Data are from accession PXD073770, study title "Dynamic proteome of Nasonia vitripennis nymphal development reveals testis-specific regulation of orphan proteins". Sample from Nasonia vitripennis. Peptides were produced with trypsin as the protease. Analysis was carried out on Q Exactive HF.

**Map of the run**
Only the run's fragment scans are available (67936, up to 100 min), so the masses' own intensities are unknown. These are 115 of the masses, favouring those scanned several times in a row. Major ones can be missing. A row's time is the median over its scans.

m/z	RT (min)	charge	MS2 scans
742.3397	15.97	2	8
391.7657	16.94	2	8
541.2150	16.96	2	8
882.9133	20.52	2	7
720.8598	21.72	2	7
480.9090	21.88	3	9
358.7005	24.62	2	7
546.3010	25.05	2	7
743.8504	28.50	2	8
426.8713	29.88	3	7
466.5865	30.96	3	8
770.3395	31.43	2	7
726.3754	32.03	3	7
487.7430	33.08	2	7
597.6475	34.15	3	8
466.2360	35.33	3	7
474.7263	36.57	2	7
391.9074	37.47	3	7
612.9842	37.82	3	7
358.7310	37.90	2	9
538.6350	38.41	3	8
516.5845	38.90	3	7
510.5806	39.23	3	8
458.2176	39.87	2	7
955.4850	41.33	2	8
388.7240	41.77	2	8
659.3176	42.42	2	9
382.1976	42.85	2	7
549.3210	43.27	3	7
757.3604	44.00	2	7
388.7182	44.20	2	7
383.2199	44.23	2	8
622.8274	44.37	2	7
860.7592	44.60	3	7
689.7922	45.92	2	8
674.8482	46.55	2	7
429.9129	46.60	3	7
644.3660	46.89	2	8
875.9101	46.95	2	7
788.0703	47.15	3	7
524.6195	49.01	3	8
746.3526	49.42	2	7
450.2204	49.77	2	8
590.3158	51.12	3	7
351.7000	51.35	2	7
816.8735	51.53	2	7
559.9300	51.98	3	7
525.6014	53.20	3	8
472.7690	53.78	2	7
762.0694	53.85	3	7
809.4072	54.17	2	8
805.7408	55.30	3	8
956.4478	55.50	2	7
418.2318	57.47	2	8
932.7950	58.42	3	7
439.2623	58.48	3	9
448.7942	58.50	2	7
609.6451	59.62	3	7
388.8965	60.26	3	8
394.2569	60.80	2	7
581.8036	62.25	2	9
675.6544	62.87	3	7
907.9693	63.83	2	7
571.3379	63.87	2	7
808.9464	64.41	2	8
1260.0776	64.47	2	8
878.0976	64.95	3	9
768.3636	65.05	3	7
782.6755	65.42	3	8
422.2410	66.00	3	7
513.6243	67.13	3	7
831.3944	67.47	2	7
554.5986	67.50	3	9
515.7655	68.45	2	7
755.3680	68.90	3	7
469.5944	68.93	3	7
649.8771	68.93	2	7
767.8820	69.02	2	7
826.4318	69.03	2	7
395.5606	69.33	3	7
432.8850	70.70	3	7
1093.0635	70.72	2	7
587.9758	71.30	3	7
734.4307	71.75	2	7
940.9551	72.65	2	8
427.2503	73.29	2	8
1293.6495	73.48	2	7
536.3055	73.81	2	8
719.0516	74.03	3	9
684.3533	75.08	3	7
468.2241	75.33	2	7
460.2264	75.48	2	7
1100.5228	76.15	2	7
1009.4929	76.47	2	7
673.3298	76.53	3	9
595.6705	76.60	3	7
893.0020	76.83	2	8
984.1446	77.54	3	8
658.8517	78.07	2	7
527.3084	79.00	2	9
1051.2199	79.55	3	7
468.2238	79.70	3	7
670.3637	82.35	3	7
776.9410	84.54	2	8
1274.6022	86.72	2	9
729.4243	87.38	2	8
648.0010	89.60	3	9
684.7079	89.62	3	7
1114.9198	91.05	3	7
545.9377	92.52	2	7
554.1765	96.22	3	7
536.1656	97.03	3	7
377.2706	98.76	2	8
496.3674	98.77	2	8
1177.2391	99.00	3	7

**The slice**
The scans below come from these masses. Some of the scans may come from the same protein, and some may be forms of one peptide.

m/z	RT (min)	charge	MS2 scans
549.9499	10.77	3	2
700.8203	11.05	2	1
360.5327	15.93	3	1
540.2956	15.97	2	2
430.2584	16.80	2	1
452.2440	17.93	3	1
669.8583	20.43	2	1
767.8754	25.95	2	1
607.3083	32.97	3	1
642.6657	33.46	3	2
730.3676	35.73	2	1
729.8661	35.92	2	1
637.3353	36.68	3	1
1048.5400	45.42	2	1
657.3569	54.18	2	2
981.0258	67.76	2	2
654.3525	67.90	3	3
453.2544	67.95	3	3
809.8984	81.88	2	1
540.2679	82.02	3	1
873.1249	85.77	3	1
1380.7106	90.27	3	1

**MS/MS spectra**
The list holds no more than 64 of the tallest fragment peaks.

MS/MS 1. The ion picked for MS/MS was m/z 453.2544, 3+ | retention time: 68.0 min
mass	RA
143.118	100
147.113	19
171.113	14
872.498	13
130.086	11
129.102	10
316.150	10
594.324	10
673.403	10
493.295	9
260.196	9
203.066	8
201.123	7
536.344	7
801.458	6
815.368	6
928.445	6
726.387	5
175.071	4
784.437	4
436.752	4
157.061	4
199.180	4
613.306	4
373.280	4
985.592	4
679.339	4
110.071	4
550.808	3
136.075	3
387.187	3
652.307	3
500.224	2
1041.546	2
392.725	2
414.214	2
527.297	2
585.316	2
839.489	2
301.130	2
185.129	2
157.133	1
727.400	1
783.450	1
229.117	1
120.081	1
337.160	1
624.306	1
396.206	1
Identified fragments: 147.113 [y1]; 260.196 [y2]; 373.280 [y3]; 536.344 [y4]; 673.403 [y5]; 801.458 [y6]; 872.498 [y7]; 436.752 [y7++]; 493.295 [y8++]; 550.808 [y9++]; 594.324 [y10++]; 171.113 [b2]; 129.102 [y1-H2O]; 130.086 [y1-NH3]; 784.437 [y6-NH3]; 392.725 [y6-NH3++]; 585.316 [y10-H2O++]; 143.118 [a2]; 157.133 [internal-LA-CO]; 175.071 [internal-SD-CO]; 185.129 [internal-LA]; 201.123 [internal-IS]; 203.066 [internal-SD]; 229.117 [internal-DL]; 301.130 [internal-HY]; 316.150 [internal-ISD]; 337.160 [internal-AQH]; 387.187 [internal-SDLA]; 414.214 [internal-HYL]; 500.224 [internal-AQHY]; 527.297 [internal-HYLL]; 110.071 [imm(H)]; 136.075 [imm(Y)]
Rank 1: GISDLAQHYLLK
Conf.: 0.99

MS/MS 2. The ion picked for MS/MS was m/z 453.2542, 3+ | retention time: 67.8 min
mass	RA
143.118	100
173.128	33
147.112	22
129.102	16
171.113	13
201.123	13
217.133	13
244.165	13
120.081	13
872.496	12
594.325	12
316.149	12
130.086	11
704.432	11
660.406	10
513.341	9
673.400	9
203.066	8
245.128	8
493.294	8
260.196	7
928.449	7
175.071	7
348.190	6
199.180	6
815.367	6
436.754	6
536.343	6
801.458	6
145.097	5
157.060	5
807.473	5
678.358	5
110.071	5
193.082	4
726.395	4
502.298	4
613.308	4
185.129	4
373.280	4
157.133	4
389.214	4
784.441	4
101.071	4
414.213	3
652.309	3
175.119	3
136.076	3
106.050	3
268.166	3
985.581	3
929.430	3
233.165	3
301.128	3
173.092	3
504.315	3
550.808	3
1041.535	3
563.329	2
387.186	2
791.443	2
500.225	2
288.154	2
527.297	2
Same precursor as scan 1 and at about the same time. Shared peaks include that scan's y4, y5, y6, y7, y7++, y8++, y9++ and y10++.
Identified fragments: 147.112 [y1]; 260.196 [y2]; 373.280 [y3]; 536.343 [y4]; 673.400 [y5]; 801.458 [y6]; 872.496 [y7]; 436.754 [y7++]; 985.581 [y8]; 493.294 [y8++]; 550.808 [y9++]; 594.325 [y10++]; 171.113 [b2]; 129.102 [y1-H2O]; 130.086 [y1-NH3]; 784.441 [y6-NH3]; 143.118 [a2]; 157.133 [internal-LA-CO]; 173.128 [internal-IS-CO]; 175.071 [internal-SD-CO]; 185.129 [internal-LA]; 201.123 [internal-IS]; 203.066 [internal-SD]; 301.128 [internal-HY]; 316.149 [internal-ISD]; 387.186 [internal-SDLA]; 414.213 [internal-HYL]; 500.225 [internal-AQHY]; 527.297 [internal-HYLL]; 101.071 [imm(Q)]; 110.071 [imm(H)]; 136.076 [imm(Y)]
Rank 1: GISDLAQHYLLK
Conf.: 0.99

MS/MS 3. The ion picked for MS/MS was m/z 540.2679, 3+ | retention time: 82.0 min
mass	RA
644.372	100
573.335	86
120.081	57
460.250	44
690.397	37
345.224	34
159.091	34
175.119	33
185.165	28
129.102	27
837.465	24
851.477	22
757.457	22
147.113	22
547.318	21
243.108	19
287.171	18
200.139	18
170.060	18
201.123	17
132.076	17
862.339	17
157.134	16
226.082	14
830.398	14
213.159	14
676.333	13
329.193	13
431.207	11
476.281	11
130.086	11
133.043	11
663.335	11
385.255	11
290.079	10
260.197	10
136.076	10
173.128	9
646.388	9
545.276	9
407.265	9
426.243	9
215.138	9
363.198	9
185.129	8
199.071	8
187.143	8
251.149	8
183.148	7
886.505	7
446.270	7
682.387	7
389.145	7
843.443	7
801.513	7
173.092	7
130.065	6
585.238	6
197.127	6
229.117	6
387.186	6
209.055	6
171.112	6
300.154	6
Identified fragments: 175.119 [y1]; 345.224 [y3]; 460.250 [y4]; 573.335 [y5]; 287.171 [y5++]; 644.372 [y6]; 757.457 [y7]; 886.505 [y8]; 389.145 [b3]; 862.339 [b7]; 300.154 [internal-DLA]; 387.186 [internal-SDLA]; 133.043 [imm(C(cam))]; 159.091 [imm(W)]
Rank 1: WSDLAC[Carbamidomethyl]EIALDAVR
Conf.: 0.99

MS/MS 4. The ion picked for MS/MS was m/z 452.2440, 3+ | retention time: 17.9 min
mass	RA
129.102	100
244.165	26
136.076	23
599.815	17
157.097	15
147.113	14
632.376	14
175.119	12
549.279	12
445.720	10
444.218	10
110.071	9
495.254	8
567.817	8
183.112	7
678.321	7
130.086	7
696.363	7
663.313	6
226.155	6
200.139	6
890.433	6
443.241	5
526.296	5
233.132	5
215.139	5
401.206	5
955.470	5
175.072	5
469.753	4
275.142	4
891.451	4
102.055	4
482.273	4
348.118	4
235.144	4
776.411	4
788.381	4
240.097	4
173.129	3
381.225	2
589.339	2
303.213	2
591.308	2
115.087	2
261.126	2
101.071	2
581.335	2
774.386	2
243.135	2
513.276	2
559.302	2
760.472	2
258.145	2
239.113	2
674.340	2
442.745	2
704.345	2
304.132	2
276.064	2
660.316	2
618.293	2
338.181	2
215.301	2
Identified fragments: 147.113 [y1]; 244.165 [y2]; 381.225 [y3]; 482.273 [y4]; 581.335 [y5]; 696.363 [y6]; 469.753 [y8++]; 526.296 [y9++]; 599.815 [y10++]; 157.097 [b2]; 304.132 [b3]; 774.386 [b7]; 130.086 [y1-NH3]; 226.155 [y2-H2O]; 567.817 [y10-CH4SO++]; 591.308 [y10-NH3++]; 129.102 [a2]; 233.132 [internal-M[Oxidation]L-CO]; 239.113 [internal-TH]; 261.126 [internal-M[Oxidation]L]; 338.181 [internal-VTH]; 110.071 [imm(H)]
Rank 1: GVM[Oxidation]LNKDVTHPK
Conf.: 0.99

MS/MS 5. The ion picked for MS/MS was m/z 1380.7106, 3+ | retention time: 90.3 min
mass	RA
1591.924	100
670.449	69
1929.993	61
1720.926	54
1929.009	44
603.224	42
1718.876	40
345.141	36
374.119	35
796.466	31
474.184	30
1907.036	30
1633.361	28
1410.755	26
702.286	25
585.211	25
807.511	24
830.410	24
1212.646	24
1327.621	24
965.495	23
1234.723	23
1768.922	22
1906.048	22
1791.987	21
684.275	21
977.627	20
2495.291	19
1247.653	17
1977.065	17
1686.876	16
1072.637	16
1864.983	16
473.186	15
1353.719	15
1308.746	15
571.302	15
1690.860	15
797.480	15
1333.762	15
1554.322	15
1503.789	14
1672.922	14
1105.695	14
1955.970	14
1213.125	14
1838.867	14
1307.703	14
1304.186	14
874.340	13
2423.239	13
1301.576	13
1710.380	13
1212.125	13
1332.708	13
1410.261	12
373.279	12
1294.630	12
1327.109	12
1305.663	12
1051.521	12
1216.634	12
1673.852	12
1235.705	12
Identified fragments: 373.279 [y3]; 670.449 [y6]; 807.511 [y7]; 977.627 [y9]; 1234.723 [y11]; 1591.924 [y14]; 796.466 [y14++]; 1791.987 [y16]; 1906.048 [y17]; 1977.065 [y18]; 2423.239 [y22]; 1212.125 [y22++]; 1247.653 [y23++]; 1304.186 [y24++]; 1353.719 [y25++]; 1410.261 [y26++]; 1718.876 [y33++]; 345.141 [b3]; 474.184 [b4]; 603.224 [b5]; 702.286 [b6]; 874.340 [b8]; 1710.380 [y33-NH3++]; 585.211 [b5-H2O]; 684.275 [b6-H2O]; 374.119 [internal-DEE]; 473.186 [internal-DEEV]; 1410.755 [y26++ M+1]; 1907.036 [y17 M+1]
Rank 1: TQDEEVGDGTTSVIVLAGEM[Oxidation]LANAEPFLEQGLHPTVIIK picked at isotope +2
Conf.: 0.99

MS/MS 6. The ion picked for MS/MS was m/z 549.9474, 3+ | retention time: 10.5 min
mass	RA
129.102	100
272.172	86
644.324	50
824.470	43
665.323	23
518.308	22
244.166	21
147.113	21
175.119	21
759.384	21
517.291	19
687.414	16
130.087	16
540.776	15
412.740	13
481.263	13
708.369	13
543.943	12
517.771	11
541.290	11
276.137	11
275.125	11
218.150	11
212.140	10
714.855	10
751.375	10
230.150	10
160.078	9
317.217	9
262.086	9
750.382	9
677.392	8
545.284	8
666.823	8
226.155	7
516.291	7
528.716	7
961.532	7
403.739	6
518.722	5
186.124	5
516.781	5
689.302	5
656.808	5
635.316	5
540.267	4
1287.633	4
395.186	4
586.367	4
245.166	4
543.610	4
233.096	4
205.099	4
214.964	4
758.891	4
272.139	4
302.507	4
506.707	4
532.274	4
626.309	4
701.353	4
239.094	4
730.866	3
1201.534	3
Identified fragments: 147.113 [y1]; 244.166 [y2]; 644.324 [y6]; 545.284 [y10++]; 1287.633 [y12]; 708.369 [y13++]; 758.891 [y14++]; 233.096 [b2]; 751.375 [b14++]; 129.102 [y1-H2O]; 130.087 [y1-NH3]; 226.155 [y2-H2O]; 626.309 [y6-H2O]; 635.316 [y12-H2O++]; 750.382 [y14-NH3++]; 541.290 [b5-H2O]; 205.099 [a2]; 543.943 [precursor-H2O+++]
Rank 1: MTKPTSTEKESPSPK
Conf.: 0.99

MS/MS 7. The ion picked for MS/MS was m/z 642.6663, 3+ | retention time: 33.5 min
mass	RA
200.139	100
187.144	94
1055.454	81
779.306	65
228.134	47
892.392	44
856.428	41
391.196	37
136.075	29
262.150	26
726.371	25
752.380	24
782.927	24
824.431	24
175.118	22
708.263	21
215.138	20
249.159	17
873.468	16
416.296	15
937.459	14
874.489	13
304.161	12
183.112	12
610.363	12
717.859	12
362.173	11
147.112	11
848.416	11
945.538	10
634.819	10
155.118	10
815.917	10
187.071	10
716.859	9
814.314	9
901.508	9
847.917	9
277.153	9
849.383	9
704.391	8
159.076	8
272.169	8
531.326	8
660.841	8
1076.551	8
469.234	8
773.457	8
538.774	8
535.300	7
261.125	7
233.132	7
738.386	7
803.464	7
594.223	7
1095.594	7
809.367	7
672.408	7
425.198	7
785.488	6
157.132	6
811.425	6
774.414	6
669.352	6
Identified fragments: 175.118 [y1]; 416.296 [y3]; 531.326 [y4]; 773.457 [y6]; 901.508 [y7]; 1095.594 [y9]; 669.352 [y11++]; 726.371 [y12++]; 856.428 [y14++]; 215.138 [b2]; 362.173 [b3]; 200.139 [y3-NH3++]; 660.841 [y11-NH3++]; 717.859 [y12-NH3++]; 824.431 [y14-CH4SO++]; 847.917 [y14-NH3++]; 187.144 [a2]; 848.416 [y14-NH3++ M+1]
Rank 1: TIM[Oxidation]LNQNGHQEIDIKR
Conf.: 0.99

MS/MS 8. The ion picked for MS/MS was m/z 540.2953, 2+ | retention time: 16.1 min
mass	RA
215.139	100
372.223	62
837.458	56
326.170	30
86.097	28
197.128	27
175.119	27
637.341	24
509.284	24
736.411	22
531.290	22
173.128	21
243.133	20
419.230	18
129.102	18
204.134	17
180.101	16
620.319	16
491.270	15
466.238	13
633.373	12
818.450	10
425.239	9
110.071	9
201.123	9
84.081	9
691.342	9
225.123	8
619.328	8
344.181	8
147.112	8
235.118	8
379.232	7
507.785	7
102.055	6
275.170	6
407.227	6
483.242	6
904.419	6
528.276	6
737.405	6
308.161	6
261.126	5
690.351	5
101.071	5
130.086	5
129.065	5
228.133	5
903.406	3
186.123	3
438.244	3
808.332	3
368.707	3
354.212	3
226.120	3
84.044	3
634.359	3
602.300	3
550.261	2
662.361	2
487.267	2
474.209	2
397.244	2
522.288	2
Identified fragments: 147.112 [y1]; 204.134 [y2]; 275.170 [y3]; 372.223 [y4]; 509.284 [y5]; 637.341 [y6]; 736.411 [y7]; 368.707 [y7++]; 837.458 [y8]; 419.230 [y8++]; 243.133 [b2]; 344.181 [b3]; 129.102 [y1-H2O]; 130.086 [y1-NH3]; 186.123 [y2-H2O]; 354.212 [y4-H2O]; 620.319 [y6-NH3]; 225.123 [b2-H2O]; 326.170 [b3-H2O]; 425.239 [b4-H2O]; 690.351 [b6-H2O]; 691.342 [b6-NH3]; 102.055 [a1]; 215.139 [a2]; 531.290 [precursor-H2O++]; 129.065 [internal-AG]; 173.128 [internal-TV-CO]; 201.123 [internal-TV]; 226.120 [internal-PAG]; 228.133 [internal-VQ]; 235.118 [internal-HP]; 466.238 [internal-TVQH]; 84.044 [imm(E-H2O)]; 84.081 [imm(K-NH3)]; 86.097 [imm(L/I)]; 101.071 [imm(Q)]; 110.071 [imm(H)]
Rank 1: EITVQHPAGK
Conf.: 0.99

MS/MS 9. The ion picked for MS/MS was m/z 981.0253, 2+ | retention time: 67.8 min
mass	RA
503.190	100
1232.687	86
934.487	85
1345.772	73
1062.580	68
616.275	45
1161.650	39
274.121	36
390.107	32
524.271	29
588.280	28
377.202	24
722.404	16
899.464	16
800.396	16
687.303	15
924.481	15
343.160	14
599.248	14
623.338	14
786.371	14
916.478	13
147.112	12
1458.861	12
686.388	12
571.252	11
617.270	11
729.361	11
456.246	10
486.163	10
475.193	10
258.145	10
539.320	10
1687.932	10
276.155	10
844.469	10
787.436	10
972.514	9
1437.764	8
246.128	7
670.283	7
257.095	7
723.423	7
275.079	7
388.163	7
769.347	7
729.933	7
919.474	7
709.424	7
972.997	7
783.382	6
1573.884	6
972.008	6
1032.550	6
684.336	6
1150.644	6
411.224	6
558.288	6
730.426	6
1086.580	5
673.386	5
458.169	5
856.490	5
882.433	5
Identified fragments: 147.112 [y1]; 276.155 [y2]; 377.202 [y3]; 524.271 [y4]; 623.338 [y5]; 722.404 [y6]; 934.487 [y8]; 1062.580 [y9]; 1161.650 [y10]; 1232.687 [y11]; 1345.772 [y12]; 673.386 [y12++]; 1458.861 [y13]; 729.933 [y13++]; 1573.884 [y14]; 1687.932 [y15]; 844.469 [y15++]; 924.481 [y16++]; 274.121 [b2]; 388.163 [b3]; 503.190 [b4]; 616.275 [b5]; 729.361 [b6]; 800.396 [b7]; 899.464 [b8]; 1437.764 [b13]; 258.145 [y2-H2O]; 916.478 [y8-H2O]; 486.163 [b4-NH3]; 599.248 [b5-NH3]; 882.433 [b8-NH3]; 246.128 [a2]; 475.193 [a4]; 588.280 [a5]; 972.008 [precursor-H2O++]; 972.514 [precursor-NH3++]; 275.079 [internal-C[Carbamidomethyl]N]; 343.160 [internal-NDI]; 390.107 [internal-C[Carbamidomethyl]ND]; 411.224 [internal-PDVV]; 456.246 [internal-NDII]; 558.288 [internal-PDVVF]
Rank 1: IC[Carbamidomethyl]NDIIAVKPDVVFTEK
Conf.: 0.99

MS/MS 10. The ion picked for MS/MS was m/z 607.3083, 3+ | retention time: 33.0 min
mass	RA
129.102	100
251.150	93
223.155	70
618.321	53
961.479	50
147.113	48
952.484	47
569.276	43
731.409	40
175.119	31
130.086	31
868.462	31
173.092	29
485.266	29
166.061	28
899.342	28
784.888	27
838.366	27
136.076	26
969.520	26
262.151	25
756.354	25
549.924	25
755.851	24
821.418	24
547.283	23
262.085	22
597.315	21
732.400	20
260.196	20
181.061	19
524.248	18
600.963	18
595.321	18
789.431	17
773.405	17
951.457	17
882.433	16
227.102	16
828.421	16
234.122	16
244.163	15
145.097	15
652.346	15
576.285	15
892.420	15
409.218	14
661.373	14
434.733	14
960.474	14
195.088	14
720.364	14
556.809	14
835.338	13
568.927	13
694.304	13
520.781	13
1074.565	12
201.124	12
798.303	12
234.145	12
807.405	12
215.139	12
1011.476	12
Identified fragments: 175.119 [y1]; 262.151 [y2]; 547.283 [y5]; 618.321 [y6]; 731.409 [y7]; 868.462 [y8]; 434.733 [y8++]; 720.364 [y14++]; 784.888 [y15++]; 569.276 [y16+++]; 251.150 [b2]; 838.366 [b8]; 951.457 [b9]; 223.155 [a2]
Rank 1: IHEDTAGNIHLAGVESR picked at isotope +1
Conf.: 0.99

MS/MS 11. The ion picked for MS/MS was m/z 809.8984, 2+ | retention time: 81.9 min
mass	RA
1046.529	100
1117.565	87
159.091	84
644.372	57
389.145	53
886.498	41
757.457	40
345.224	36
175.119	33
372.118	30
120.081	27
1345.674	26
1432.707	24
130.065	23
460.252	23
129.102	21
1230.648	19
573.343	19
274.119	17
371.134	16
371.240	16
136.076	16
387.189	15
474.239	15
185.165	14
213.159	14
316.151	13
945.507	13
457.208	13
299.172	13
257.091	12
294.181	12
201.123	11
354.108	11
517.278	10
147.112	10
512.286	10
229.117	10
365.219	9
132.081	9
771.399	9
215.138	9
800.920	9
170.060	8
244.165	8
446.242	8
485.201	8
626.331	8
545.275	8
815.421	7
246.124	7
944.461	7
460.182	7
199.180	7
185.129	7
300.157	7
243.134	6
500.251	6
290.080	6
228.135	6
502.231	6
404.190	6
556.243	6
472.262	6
The same neutral mass as scan 3, at another charge and at about the same time. Recurring here: that scan's b3, y1, y3, y4, y6, y7 and y8.
Identified fragments: 175.119 [y1]; 345.224 [y3]; 460.252 [y4]; 644.372 [y6]; 757.457 [y7]; 886.498 [y8]; 1046.529 [y9]; 1117.565 [y10]; 1230.648 [y11]; 1345.674 [y12]; 1432.707 [y13]; 274.119 [b2]; 389.145 [b3]; 502.231 [b4]; 371.134 [b3-H2O]; 246.124 [a2]; 185.129 [internal-LA]; 201.123 [internal-DL-CO]; 215.138 [internal-EI-CO]; 229.117 [internal-DL]; 243.134 [internal-EI]; 290.080 [internal-C[Carbamidomethyl]E]; 300.157 [internal-DLA]; 316.151 [internal-SDL]; 387.189 [internal-SDLA]; 460.182 [internal-DLAC[Carbamidomethyl]]; 159.091 [imm(W)]
Rank 1: WSDLAC[Carbamidomethyl]EIALDAVR
Conf.: 0.99

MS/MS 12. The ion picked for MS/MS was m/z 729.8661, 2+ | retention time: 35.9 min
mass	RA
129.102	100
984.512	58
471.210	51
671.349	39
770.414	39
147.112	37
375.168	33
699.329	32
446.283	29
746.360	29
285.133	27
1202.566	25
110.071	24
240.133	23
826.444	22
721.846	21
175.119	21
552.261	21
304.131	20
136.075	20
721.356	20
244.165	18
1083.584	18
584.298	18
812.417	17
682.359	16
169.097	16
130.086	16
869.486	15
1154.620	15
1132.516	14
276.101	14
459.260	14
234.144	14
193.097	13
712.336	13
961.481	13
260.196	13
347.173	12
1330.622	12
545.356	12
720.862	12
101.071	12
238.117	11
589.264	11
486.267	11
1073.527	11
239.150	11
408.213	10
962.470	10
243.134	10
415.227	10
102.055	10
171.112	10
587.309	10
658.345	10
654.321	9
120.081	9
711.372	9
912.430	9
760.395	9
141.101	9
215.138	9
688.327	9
Identified fragments: 147.112 [y1]; 234.144 [y2]; 408.213 [y4]; 552.261 [y6]; 699.329 [y7]; 812.417 [y8]; 1073.527 [y10]; 1202.566 [y11]; 1330.622 [y12]; 760.395 [b6]; 129.102 [y1-H2O]; 130.086 [y1-NH3]; 239.150 [b2-H2O]; 240.133 [b2-NH3]; 720.862 [precursor-H2O++]; 721.356 [precursor-NH3++]; 101.071 [imm(Q)]; 102.055 [imm(E)]; 120.081 [imm(F)]
Rank 1: KQENFIFGSSSSK
Conf.: 0.99

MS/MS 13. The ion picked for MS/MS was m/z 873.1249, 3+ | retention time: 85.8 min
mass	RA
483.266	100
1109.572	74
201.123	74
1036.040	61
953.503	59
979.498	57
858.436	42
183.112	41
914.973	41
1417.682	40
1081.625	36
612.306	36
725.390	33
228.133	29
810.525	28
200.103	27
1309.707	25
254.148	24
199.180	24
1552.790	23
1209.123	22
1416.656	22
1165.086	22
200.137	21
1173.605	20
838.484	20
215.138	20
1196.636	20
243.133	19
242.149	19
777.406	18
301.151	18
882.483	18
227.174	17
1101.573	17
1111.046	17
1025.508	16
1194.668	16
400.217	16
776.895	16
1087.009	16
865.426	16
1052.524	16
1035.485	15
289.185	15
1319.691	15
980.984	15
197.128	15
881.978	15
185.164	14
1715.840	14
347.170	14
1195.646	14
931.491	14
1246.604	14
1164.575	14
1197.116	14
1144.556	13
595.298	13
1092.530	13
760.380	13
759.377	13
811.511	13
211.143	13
Identified fragments: 483.266 [y5]; 612.306 [y6]; 725.390 [y7]; 838.484 [y8]; 953.503 [y9]; 1194.668 [y11]; 1309.707 [y12]; 1552.790 [y14]; 776.895 [y14++]; 1715.840 [y15]; 858.436 [y15++]; 914.973 [y16++]; 979.498 [y17++]; 1036.040 [y18++]; 1109.572 [y19++]; 1209.123 [y21++]; 201.123 [b2]; 400.217 [b4]; 1173.605 [b21++]; 183.112 [b2-H2O]; 254.148 [b3-H2O]; 1164.575 [b21-H2O++]; 1165.086 [b21-NH3++]; 199.180 [internal-LL-CO]; 200.103 [internal-AQ]; 215.138 [internal-LE-CO]; 227.174 [internal-LL]; 243.133 [internal-LE]; 301.151 [internal-TAQ]; 347.170 [internal-AQF]
Rank 1: VTAQFLELYNEDLKDLLEPGGPR
Conf.: 0.99

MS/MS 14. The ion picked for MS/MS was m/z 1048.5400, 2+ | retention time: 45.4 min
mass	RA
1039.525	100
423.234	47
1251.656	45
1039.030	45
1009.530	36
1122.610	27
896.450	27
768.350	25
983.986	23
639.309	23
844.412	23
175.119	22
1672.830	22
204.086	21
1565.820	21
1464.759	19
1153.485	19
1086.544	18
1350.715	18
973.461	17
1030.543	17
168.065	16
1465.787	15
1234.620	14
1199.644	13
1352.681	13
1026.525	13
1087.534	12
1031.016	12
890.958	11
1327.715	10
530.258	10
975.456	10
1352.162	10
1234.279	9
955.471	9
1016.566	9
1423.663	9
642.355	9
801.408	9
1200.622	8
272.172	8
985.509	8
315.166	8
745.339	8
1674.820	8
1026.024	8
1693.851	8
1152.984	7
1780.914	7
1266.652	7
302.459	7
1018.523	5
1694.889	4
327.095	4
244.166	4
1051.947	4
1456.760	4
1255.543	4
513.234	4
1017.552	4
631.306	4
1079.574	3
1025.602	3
Identified fragments: 175.119 [y1]; 423.234 [y3]; 639.309 [y5]; 768.350 [y6]; 896.450 [y7]; 1009.530 [y8]; 1122.610 [y9]; 1251.656 [y10]; 1350.715 [y11]; 1464.759 [y12]; 1565.820 [y13]; 1693.851 [y14]; 1780.914 [y15]; 890.958 [y15++]; 955.471 [y16++]; 983.986 [y17++]; 315.166 [b3]; 530.258 [b5]; 631.306 [b6]; 745.339 [b7]; 844.412 [b8]; 973.461 [b9]; 1086.544 [b10]; 1199.644 [b11]; 1327.715 [b12]; 1456.760 [b13]; 1672.830 [b15]; 1234.620 [y10-NH3]; 513.234 [b5-NH3]; 1039.030 [precursor-H2O++]; 1039.525 [precursor-NH3++]
Rank 1: KGESQTNVEILKETDFTR picked at isotope +1
Conf.: 0.99

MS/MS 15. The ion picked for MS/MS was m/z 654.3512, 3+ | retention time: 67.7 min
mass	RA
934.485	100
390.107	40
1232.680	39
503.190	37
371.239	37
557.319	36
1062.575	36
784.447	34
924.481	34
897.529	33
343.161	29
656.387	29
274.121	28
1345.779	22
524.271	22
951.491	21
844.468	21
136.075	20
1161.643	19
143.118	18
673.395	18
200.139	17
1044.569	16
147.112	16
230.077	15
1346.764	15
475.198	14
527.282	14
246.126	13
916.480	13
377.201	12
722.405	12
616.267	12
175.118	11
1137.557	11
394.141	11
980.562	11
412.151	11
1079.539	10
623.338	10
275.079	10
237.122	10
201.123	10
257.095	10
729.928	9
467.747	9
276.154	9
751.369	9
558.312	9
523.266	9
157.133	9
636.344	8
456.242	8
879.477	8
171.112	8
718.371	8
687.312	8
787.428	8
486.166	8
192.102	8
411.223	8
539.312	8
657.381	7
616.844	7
The same neutral mass as scan 9, in a different charge state and at about the same time. The peaks in common include scan 9's y9, y10, y11, y12, y12++, y13++, y15++ and y16++.
Identified fragments: 147.112 [y1]; 276.154 [y2]; 377.201 [y3]; 524.271 [y4]; 623.338 [y5]; 722.405 [y6]; 934.485 [y8]; 467.747 [y8++]; 1062.575 [y9]; 1161.643 [y10]; 1232.680 [y11]; 616.844 [y11++]; 1345.779 [y12]; 673.395 [y12++]; 729.928 [y13++]; 844.468 [y15++]; 924.481 [y16++]; 274.121 [b2]; 503.190 [b4]; 616.267 [b5]; 916.480 [y8-H2O]; 1044.569 [y9-H2O]; 486.166 [b4-NH3]; 246.126 [a2]; 475.198 [a4]; 143.118 [internal-AV-CO]; 171.112 [internal-AV]; 230.077 [internal-ND]; 275.079 [internal-C[Carbamidomethyl]N]; 343.161 [internal-NDI]; 390.107 [internal-C[Carbamidomethyl]ND]; 411.223 [internal-PDVV]; 456.242 [internal-NDII]
Rank 1: IC[Carbamidomethyl]NDIIAVKPDVVFTEK
Conf.: 0.99
Probable co-eluting peptide: YTM[Oxidation]LQVWPVR [z=2] - 175.118 [y1]; 371.239 [y3]; 412.151 [b3]; 557.319 [y4]; 656.387 [y5]; 784.447 [y6]; 897.529 [y7]

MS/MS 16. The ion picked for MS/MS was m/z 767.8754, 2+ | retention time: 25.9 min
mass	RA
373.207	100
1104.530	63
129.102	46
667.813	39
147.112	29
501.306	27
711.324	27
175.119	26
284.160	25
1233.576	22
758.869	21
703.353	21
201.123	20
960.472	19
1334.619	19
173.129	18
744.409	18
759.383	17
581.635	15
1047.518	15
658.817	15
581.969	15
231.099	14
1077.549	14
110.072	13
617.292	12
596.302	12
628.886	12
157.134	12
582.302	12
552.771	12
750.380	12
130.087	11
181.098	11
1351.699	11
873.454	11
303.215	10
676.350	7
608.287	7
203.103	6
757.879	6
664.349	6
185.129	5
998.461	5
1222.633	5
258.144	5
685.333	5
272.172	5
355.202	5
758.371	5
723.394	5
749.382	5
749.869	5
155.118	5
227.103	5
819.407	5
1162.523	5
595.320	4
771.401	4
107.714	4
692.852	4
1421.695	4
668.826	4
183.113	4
Identified fragments: 147.112 [y1]; 373.207 [y3]; 501.306 [y4]; 744.409 [y6]; 873.454 [y7]; 960.472 [y8]; 1047.518 [y9]; 1104.530 [y10]; 552.771 [y10++]; 1233.576 [y11]; 617.292 [y11++]; 1334.619 [y12]; 667.813 [y12++]; 711.324 [y13++]; 201.123 [b2]; 1162.523 [b11]; 129.102 [y1-H2O]; 130.087 [y1-NH3]; 258.144 [y2-H2O]; 355.202 [y3-H2O]; 608.287 [y11-H2O++]; 658.817 [y12-H2O++]; 183.113 [b2-H2O]; 284.160 [b3-H2O]; 173.129 [a2]; 758.869 [precursor-H2O++]; 203.103 [internal-TE-CO]; 227.103 [internal-PE]; 231.099 [internal-TE]
Rank 1: LSTEGSSEGWKPEK
Conf.: 0.99

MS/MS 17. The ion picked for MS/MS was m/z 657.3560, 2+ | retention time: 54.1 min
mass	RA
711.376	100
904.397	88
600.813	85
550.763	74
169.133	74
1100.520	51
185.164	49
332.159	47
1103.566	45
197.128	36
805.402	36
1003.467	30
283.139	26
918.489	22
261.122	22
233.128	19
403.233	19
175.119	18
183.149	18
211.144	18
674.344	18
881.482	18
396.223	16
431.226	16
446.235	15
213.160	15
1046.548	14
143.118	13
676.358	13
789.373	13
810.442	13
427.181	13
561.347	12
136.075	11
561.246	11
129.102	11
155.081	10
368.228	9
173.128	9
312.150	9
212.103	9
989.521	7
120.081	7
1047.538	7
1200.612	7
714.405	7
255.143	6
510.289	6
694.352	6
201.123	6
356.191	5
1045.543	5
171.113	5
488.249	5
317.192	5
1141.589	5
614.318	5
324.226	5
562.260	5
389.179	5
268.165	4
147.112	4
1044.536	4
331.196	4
Identified fragments: 175.119 [y1]; 676.358 [y6]; 805.402 [y7]; 918.489 [y8]; 989.521 [y9]; 1046.548 [y10]; 1103.566 [y11]; 1200.612 [y12]; 600.813 [y12++]; 211.144 [b2]; 268.165 [b3]; 396.223 [b5]; 183.149 [a2]; 368.228 [a5]; 212.103 [internal-PGG]; 283.139 [internal-PGGA]
Rank 1: LPGGAIEDSSVLR
Conf.: 0.99
Probable co-eluting peptide: IVPVDDLDEAAR [z=2] - 213.160 [b2]; 317.192 [y3]; 446.235 [y4]; 674.344 [y6]; 789.373 [y7]; 904.397 [y8]; 1003.467 [y9]; 1100.520 [y10]

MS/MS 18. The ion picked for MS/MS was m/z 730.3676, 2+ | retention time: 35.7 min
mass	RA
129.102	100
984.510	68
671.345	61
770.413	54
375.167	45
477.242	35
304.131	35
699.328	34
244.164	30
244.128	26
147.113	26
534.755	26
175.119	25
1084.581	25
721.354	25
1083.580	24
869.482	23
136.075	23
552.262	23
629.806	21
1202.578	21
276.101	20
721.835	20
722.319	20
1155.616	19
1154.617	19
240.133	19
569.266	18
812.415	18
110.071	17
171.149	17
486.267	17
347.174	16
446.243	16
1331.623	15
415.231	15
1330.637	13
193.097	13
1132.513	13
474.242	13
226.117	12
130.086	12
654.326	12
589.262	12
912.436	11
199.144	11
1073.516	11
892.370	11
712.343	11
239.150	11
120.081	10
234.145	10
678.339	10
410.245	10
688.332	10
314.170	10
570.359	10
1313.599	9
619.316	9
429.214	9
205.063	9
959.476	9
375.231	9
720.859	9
Identified fragments: 147.113 [y1]; 234.145 [y2]; 552.262 [y6]; 699.328 [y7]; 812.415 [y8]; 959.476 [y9]; 1073.516 [y10]; 1202.578 [y11]; 1330.637 [y12]; 129.102 [y1-H2O]; 130.086 [y1-NH3]; 1313.599 [y12-NH3]; 239.150 [b2-H2O]; 240.133 [b2-NH3]; 474.242 [b8-NH3++]; 720.859 [precursor-H2O++]; 721.354 [precursor-NH3++]; 120.081 [imm(F)]
Rank 1: KQENFIFGSSSSK picked at isotope +1
Conf.: 0.99

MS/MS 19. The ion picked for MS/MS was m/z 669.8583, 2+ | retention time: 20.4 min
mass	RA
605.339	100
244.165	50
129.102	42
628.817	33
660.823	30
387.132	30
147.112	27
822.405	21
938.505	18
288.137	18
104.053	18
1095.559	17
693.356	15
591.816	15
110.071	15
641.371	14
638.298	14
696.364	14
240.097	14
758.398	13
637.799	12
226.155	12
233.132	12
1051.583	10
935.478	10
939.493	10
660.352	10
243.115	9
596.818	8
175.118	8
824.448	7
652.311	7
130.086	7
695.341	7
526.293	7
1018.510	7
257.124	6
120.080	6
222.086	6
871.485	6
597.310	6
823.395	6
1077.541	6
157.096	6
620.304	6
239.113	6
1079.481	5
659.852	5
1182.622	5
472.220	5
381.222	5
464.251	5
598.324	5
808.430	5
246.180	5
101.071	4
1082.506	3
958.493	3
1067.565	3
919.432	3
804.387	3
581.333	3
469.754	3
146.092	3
Relative to scan 4, the neutral mass is about 16.01 Da lighter. Shared peaks include scan 4's b2, y1, y2, y3, y5, y6, y8++ and y9++. Shifted by that mass, divided by the ion's charge: scan 4's y10++ to 591.816.
Identified fragments: 147.112 [y1]; 244.165 [y2]; 381.222 [y3]; 581.333 [y5]; 696.364 [y6]; 824.448 [y7]; 938.505 [y8]; 469.754 [y8++]; 1051.583 [y9]; 526.293 [y9++]; 1182.622 [y10]; 591.816 [y10++]; 157.096 [b2]; 288.137 [b3]; 958.493 [b9]; 1095.559 [b10]; 596.818 [b11++]; 130.086 [y1-NH3]; 226.155 [y2-H2O]; 1077.541 [b10-H2O]; 129.102 [a2]; 1067.565 [a10]; 104.053 [imm(M)]; 110.071 [imm(H)]
Rank 1: GVMLNKDVTHPK
Conf.: 0.90

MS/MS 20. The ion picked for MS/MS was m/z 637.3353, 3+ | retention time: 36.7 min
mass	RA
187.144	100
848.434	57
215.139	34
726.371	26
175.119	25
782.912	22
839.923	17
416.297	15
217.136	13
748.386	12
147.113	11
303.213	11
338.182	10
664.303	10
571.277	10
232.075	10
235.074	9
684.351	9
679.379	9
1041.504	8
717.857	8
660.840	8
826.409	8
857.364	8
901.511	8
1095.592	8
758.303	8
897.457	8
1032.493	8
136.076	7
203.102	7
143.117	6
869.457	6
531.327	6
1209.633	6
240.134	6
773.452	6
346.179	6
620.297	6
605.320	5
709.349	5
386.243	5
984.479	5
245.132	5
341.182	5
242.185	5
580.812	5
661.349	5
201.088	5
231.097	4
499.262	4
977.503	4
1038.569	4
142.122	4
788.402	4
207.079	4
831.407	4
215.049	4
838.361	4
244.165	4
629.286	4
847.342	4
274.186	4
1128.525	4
Compared with scan 7, the neutral mass is about 15.99 Da lighter. The peaks in common include that scan's b2, y1, y3, y4, y6, y7, y9 and y12++. Moved by the same mass, divided by the ion's charge: that scan's b3 to 346.179, y14++ to 848.434.
Identified fragments: 175.119 [y1]; 303.213 [y2]; 416.297 [y3]; 531.327 [y4]; 773.452 [y6]; 901.511 [y7]; 1038.569 [y8]; 1095.592 [y9]; 1209.633 [y10]; 605.320 [y10++]; 726.371 [y12++]; 782.912 [y13++]; 848.434 [y14++]; 215.139 [b2]; 346.179 [b3]; 660.840 [y11-NH3++]; 717.857 [y12-NH3++]; 839.923 [y14-NH3++]; 187.144 [a2]; 217.136 [internal-IM-CO]; 242.185 [internal-IK]; 245.132 [internal-IM]
Rank 1: TIMLNQNGHQEIDIKR
Conf.: 0.99

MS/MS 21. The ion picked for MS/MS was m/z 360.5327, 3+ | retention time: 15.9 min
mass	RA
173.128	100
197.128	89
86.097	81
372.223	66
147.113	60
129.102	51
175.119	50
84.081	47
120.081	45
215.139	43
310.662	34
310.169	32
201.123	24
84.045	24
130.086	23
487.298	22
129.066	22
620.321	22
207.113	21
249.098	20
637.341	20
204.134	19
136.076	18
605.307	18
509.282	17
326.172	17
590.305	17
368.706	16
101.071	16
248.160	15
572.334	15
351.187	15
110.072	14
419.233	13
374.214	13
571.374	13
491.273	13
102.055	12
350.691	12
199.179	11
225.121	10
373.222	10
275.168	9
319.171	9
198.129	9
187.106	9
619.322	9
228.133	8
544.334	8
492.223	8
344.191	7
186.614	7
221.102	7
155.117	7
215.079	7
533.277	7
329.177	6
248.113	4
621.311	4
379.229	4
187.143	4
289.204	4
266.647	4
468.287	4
The same neutral mass as scan 8, in a different charge state and at about the same time. Recurring here: that scan's y1, y2, y3, y4, y5, y6, y7++ and y8++.
Identified fragments: 147.113 [y1]; 204.134 [y2]; 275.168 [y3]; 372.223 [y4]; 186.614 [y4++]; 509.282 [y5]; 637.341 [y6]; 319.171 [y6++]; 368.706 [y7++]; 419.233 [y8++]; 129.102 [y1-H2O]; 130.086 [y1-NH3]; 187.106 [y2-NH3]; 620.321 [y6-NH3]; 310.662 [y6-NH3++]; 225.121 [b2-H2O]; 326.172 [b3-H2O]; 102.055 [a1]; 215.139 [a2]; 84.045 [imm(E-H2O)]; 84.081 [imm(K-NH3)]; 86.097 [imm(L/I)]; 101.071 [imm(Q)]; 110.072 [imm(H)]
Rank 1: EITVQHPAGK
Conf.: 0.99

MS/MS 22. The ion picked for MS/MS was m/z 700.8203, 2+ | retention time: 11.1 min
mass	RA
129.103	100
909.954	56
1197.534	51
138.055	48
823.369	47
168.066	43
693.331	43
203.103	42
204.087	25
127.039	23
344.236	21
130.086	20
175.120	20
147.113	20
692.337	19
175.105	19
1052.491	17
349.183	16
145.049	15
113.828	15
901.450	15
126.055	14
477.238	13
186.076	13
Identified fragments: 175.120 [y1]; 349.183 [y3]; 477.238 [y4]; 692.337 [y6]; 823.369 [y7]; 1052.491 [y9]; 203.103 [b2]; 175.105 [a2]
Rank 1: TTGSTQMNTQSSR picked at isotope +2
Conf.: 0.99

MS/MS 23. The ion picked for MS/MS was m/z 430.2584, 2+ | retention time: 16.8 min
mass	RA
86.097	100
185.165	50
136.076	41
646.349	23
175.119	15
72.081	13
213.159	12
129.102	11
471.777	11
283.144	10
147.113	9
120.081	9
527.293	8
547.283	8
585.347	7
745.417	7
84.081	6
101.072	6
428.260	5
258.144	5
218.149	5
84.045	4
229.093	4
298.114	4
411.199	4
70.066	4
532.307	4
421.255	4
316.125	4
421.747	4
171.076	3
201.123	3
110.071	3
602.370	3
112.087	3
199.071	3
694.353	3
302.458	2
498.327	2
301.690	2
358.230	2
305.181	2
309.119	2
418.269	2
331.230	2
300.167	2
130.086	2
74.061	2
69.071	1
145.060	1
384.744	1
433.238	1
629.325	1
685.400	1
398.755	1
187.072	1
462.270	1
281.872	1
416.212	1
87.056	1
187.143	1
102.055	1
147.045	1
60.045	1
Identified fragments: 147.113 [y1]; 218.149 [y2]; 331.230 [y3]; 418.269 [y4]; 532.307 [y5]; 646.349 [y6]; 745.417 [y7]; 213.159 [b2]; 129.102 [y1-H2O]; 130.086 [y1-NH3]; 201.123 [y2-NH3]; 258.144 [y5-NH3++]; 629.325 [y6-NH3]; 185.165 [a2]; 229.093 [internal-NN]; 298.114 [internal-NNS-H2O]; 316.125 [internal-NNS]; 60.045 [imm(S)]; 72.081 [imm(V)]; 84.081 [imm(K-NH3)]; 86.097 [imm(L/I)]; 87.056 [imm(N)]
Rank 1: IVNNSIAK picked at isotope +1
Conf.: 0.90
Alternative assignments: SGISAIRR [0.05]
More than one peptide fits the precursor and some of the fragments.
Probable co-eluting peptide: YFNQGTK [z=2] - 305.181 [y3]; 433.238 [y4]; 547.283 [y5]; 694.353 [y6]

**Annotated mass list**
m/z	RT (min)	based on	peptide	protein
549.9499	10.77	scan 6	MTKPTSTEKESPSPK	RanBD1 domain-containing protein (A0A7M7G6J7)
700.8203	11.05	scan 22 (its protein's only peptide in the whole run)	TTGSTQMNTQSSR picked at isotope +2	Kinesin motor domain-containing protein (A0A7M7HCU0) (rests on one peptide)
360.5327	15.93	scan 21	EITVQHPAGK	T-complex protein 1 subunit gamma (A0A7M6UMW5)
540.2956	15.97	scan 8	EITVQHPAGK	T-complex protein 1 subunit gamma (A0A7M6UMW5)
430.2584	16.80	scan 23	IVNNSIAK picked at isotope +1	-
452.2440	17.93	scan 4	GVM[Oxidation]LNKDVTHPK	T-complex protein 1 subunit gamma (A0A7M6UMW5)
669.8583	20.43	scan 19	GVMLNKDVTHPK	T-complex protein 1 subunit gamma (A0A7M6UMW5)
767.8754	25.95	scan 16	LSTEGSSEGWKPEK	RanBD1 domain-containing protein (A0A7M7G6J7)
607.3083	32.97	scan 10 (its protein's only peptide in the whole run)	IHEDTAGNIHLAGVESR picked at isotope +1	Kinesin motor domain-containing protein (A0A7M7HCU0) (rests on one peptide)
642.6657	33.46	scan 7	TIM[Oxidation]LNQNGHQEIDIKR	T-complex protein 1 subunit gamma (A0A7M6UMW5)
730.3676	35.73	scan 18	KQENFIFGSSSSK picked at isotope +1	RanBD1 domain-containing protein (A0A7M7G6J7)
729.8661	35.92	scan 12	KQENFIFGSSSSK	RanBD1 domain-containing protein (A0A7M7G6J7)
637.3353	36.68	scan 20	TIMLNQNGHQEIDIKR	T-complex protein 1 subunit gamma (A0A7M6UMW5)
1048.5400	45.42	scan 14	KGESQTNVEILKETDFTR picked at isotope +1	T-complex protein 1 subunit gamma (A0A7M6UMW5)
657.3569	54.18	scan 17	LPGGAIEDSSVLR	T-complex protein 1 subunit gamma (A0A7M6UMW5)
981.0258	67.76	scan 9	IC[Carbamidomethyl]NDIIAVKPDVVFTEK	T-complex protein 1 subunit gamma (A0A7M6UMW5)
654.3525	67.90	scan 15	IC[Carbamidomethyl]NDIIAVKPDVVFTEK	T-complex protein 1 subunit gamma (A0A7M6UMW5)
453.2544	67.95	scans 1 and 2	GISDLAQHYLLK	T-complex protein 1 subunit gamma (A0A7M6UMW5)
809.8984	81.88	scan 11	WSDLAC[Carbamidomethyl]EIALDAVR	T-complex protein 1 subunit gamma (A0A7M6UMW5)
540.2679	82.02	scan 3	WSDLAC[Carbamidomethyl]EIALDAVR	T-complex protein 1 subunit gamma (A0A7M6UMW5)
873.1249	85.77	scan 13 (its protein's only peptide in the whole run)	VTAQFLELYNEDLKDLLEPGGPR	Kinesin motor domain-containing protein (A0A7M7HCU0) (rests on one peptide)
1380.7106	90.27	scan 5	TQDEEVGDGTTSVIVLAGEM[Oxidation]LANAEPFLEQGLHPTVIIK picked at isotope +2	T-complex protein 1 subunit gamma (A0A7M6UMW5)

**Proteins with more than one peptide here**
- Scans 1, 2, 3, 4, 5, 7, 8, 9, 11, 14, 15, 17, 19, 20 and 21: 9 peptides of T-complex protein 1 subunit gamma (A0A7M6UMW5). These scans cover residues 71-80, 88-126, 171-200, 207-231, 252-269 and 281-309 of its 550 residues.
- Scans 6, 12, 16 and 18: 3 peptides of RanBD1 domain-containing protein (100121592, A0A7M7G6J7). These scans cover residues 136-150 and 234-260 of its 515 residues.
- Scans 10, 13 and 22: 3 peptides of Kinesin motor domain-containing protein (A0A7M7HCU0). These scans cover residues 141-163, 168-184 and 204-216 of its 1521 residues.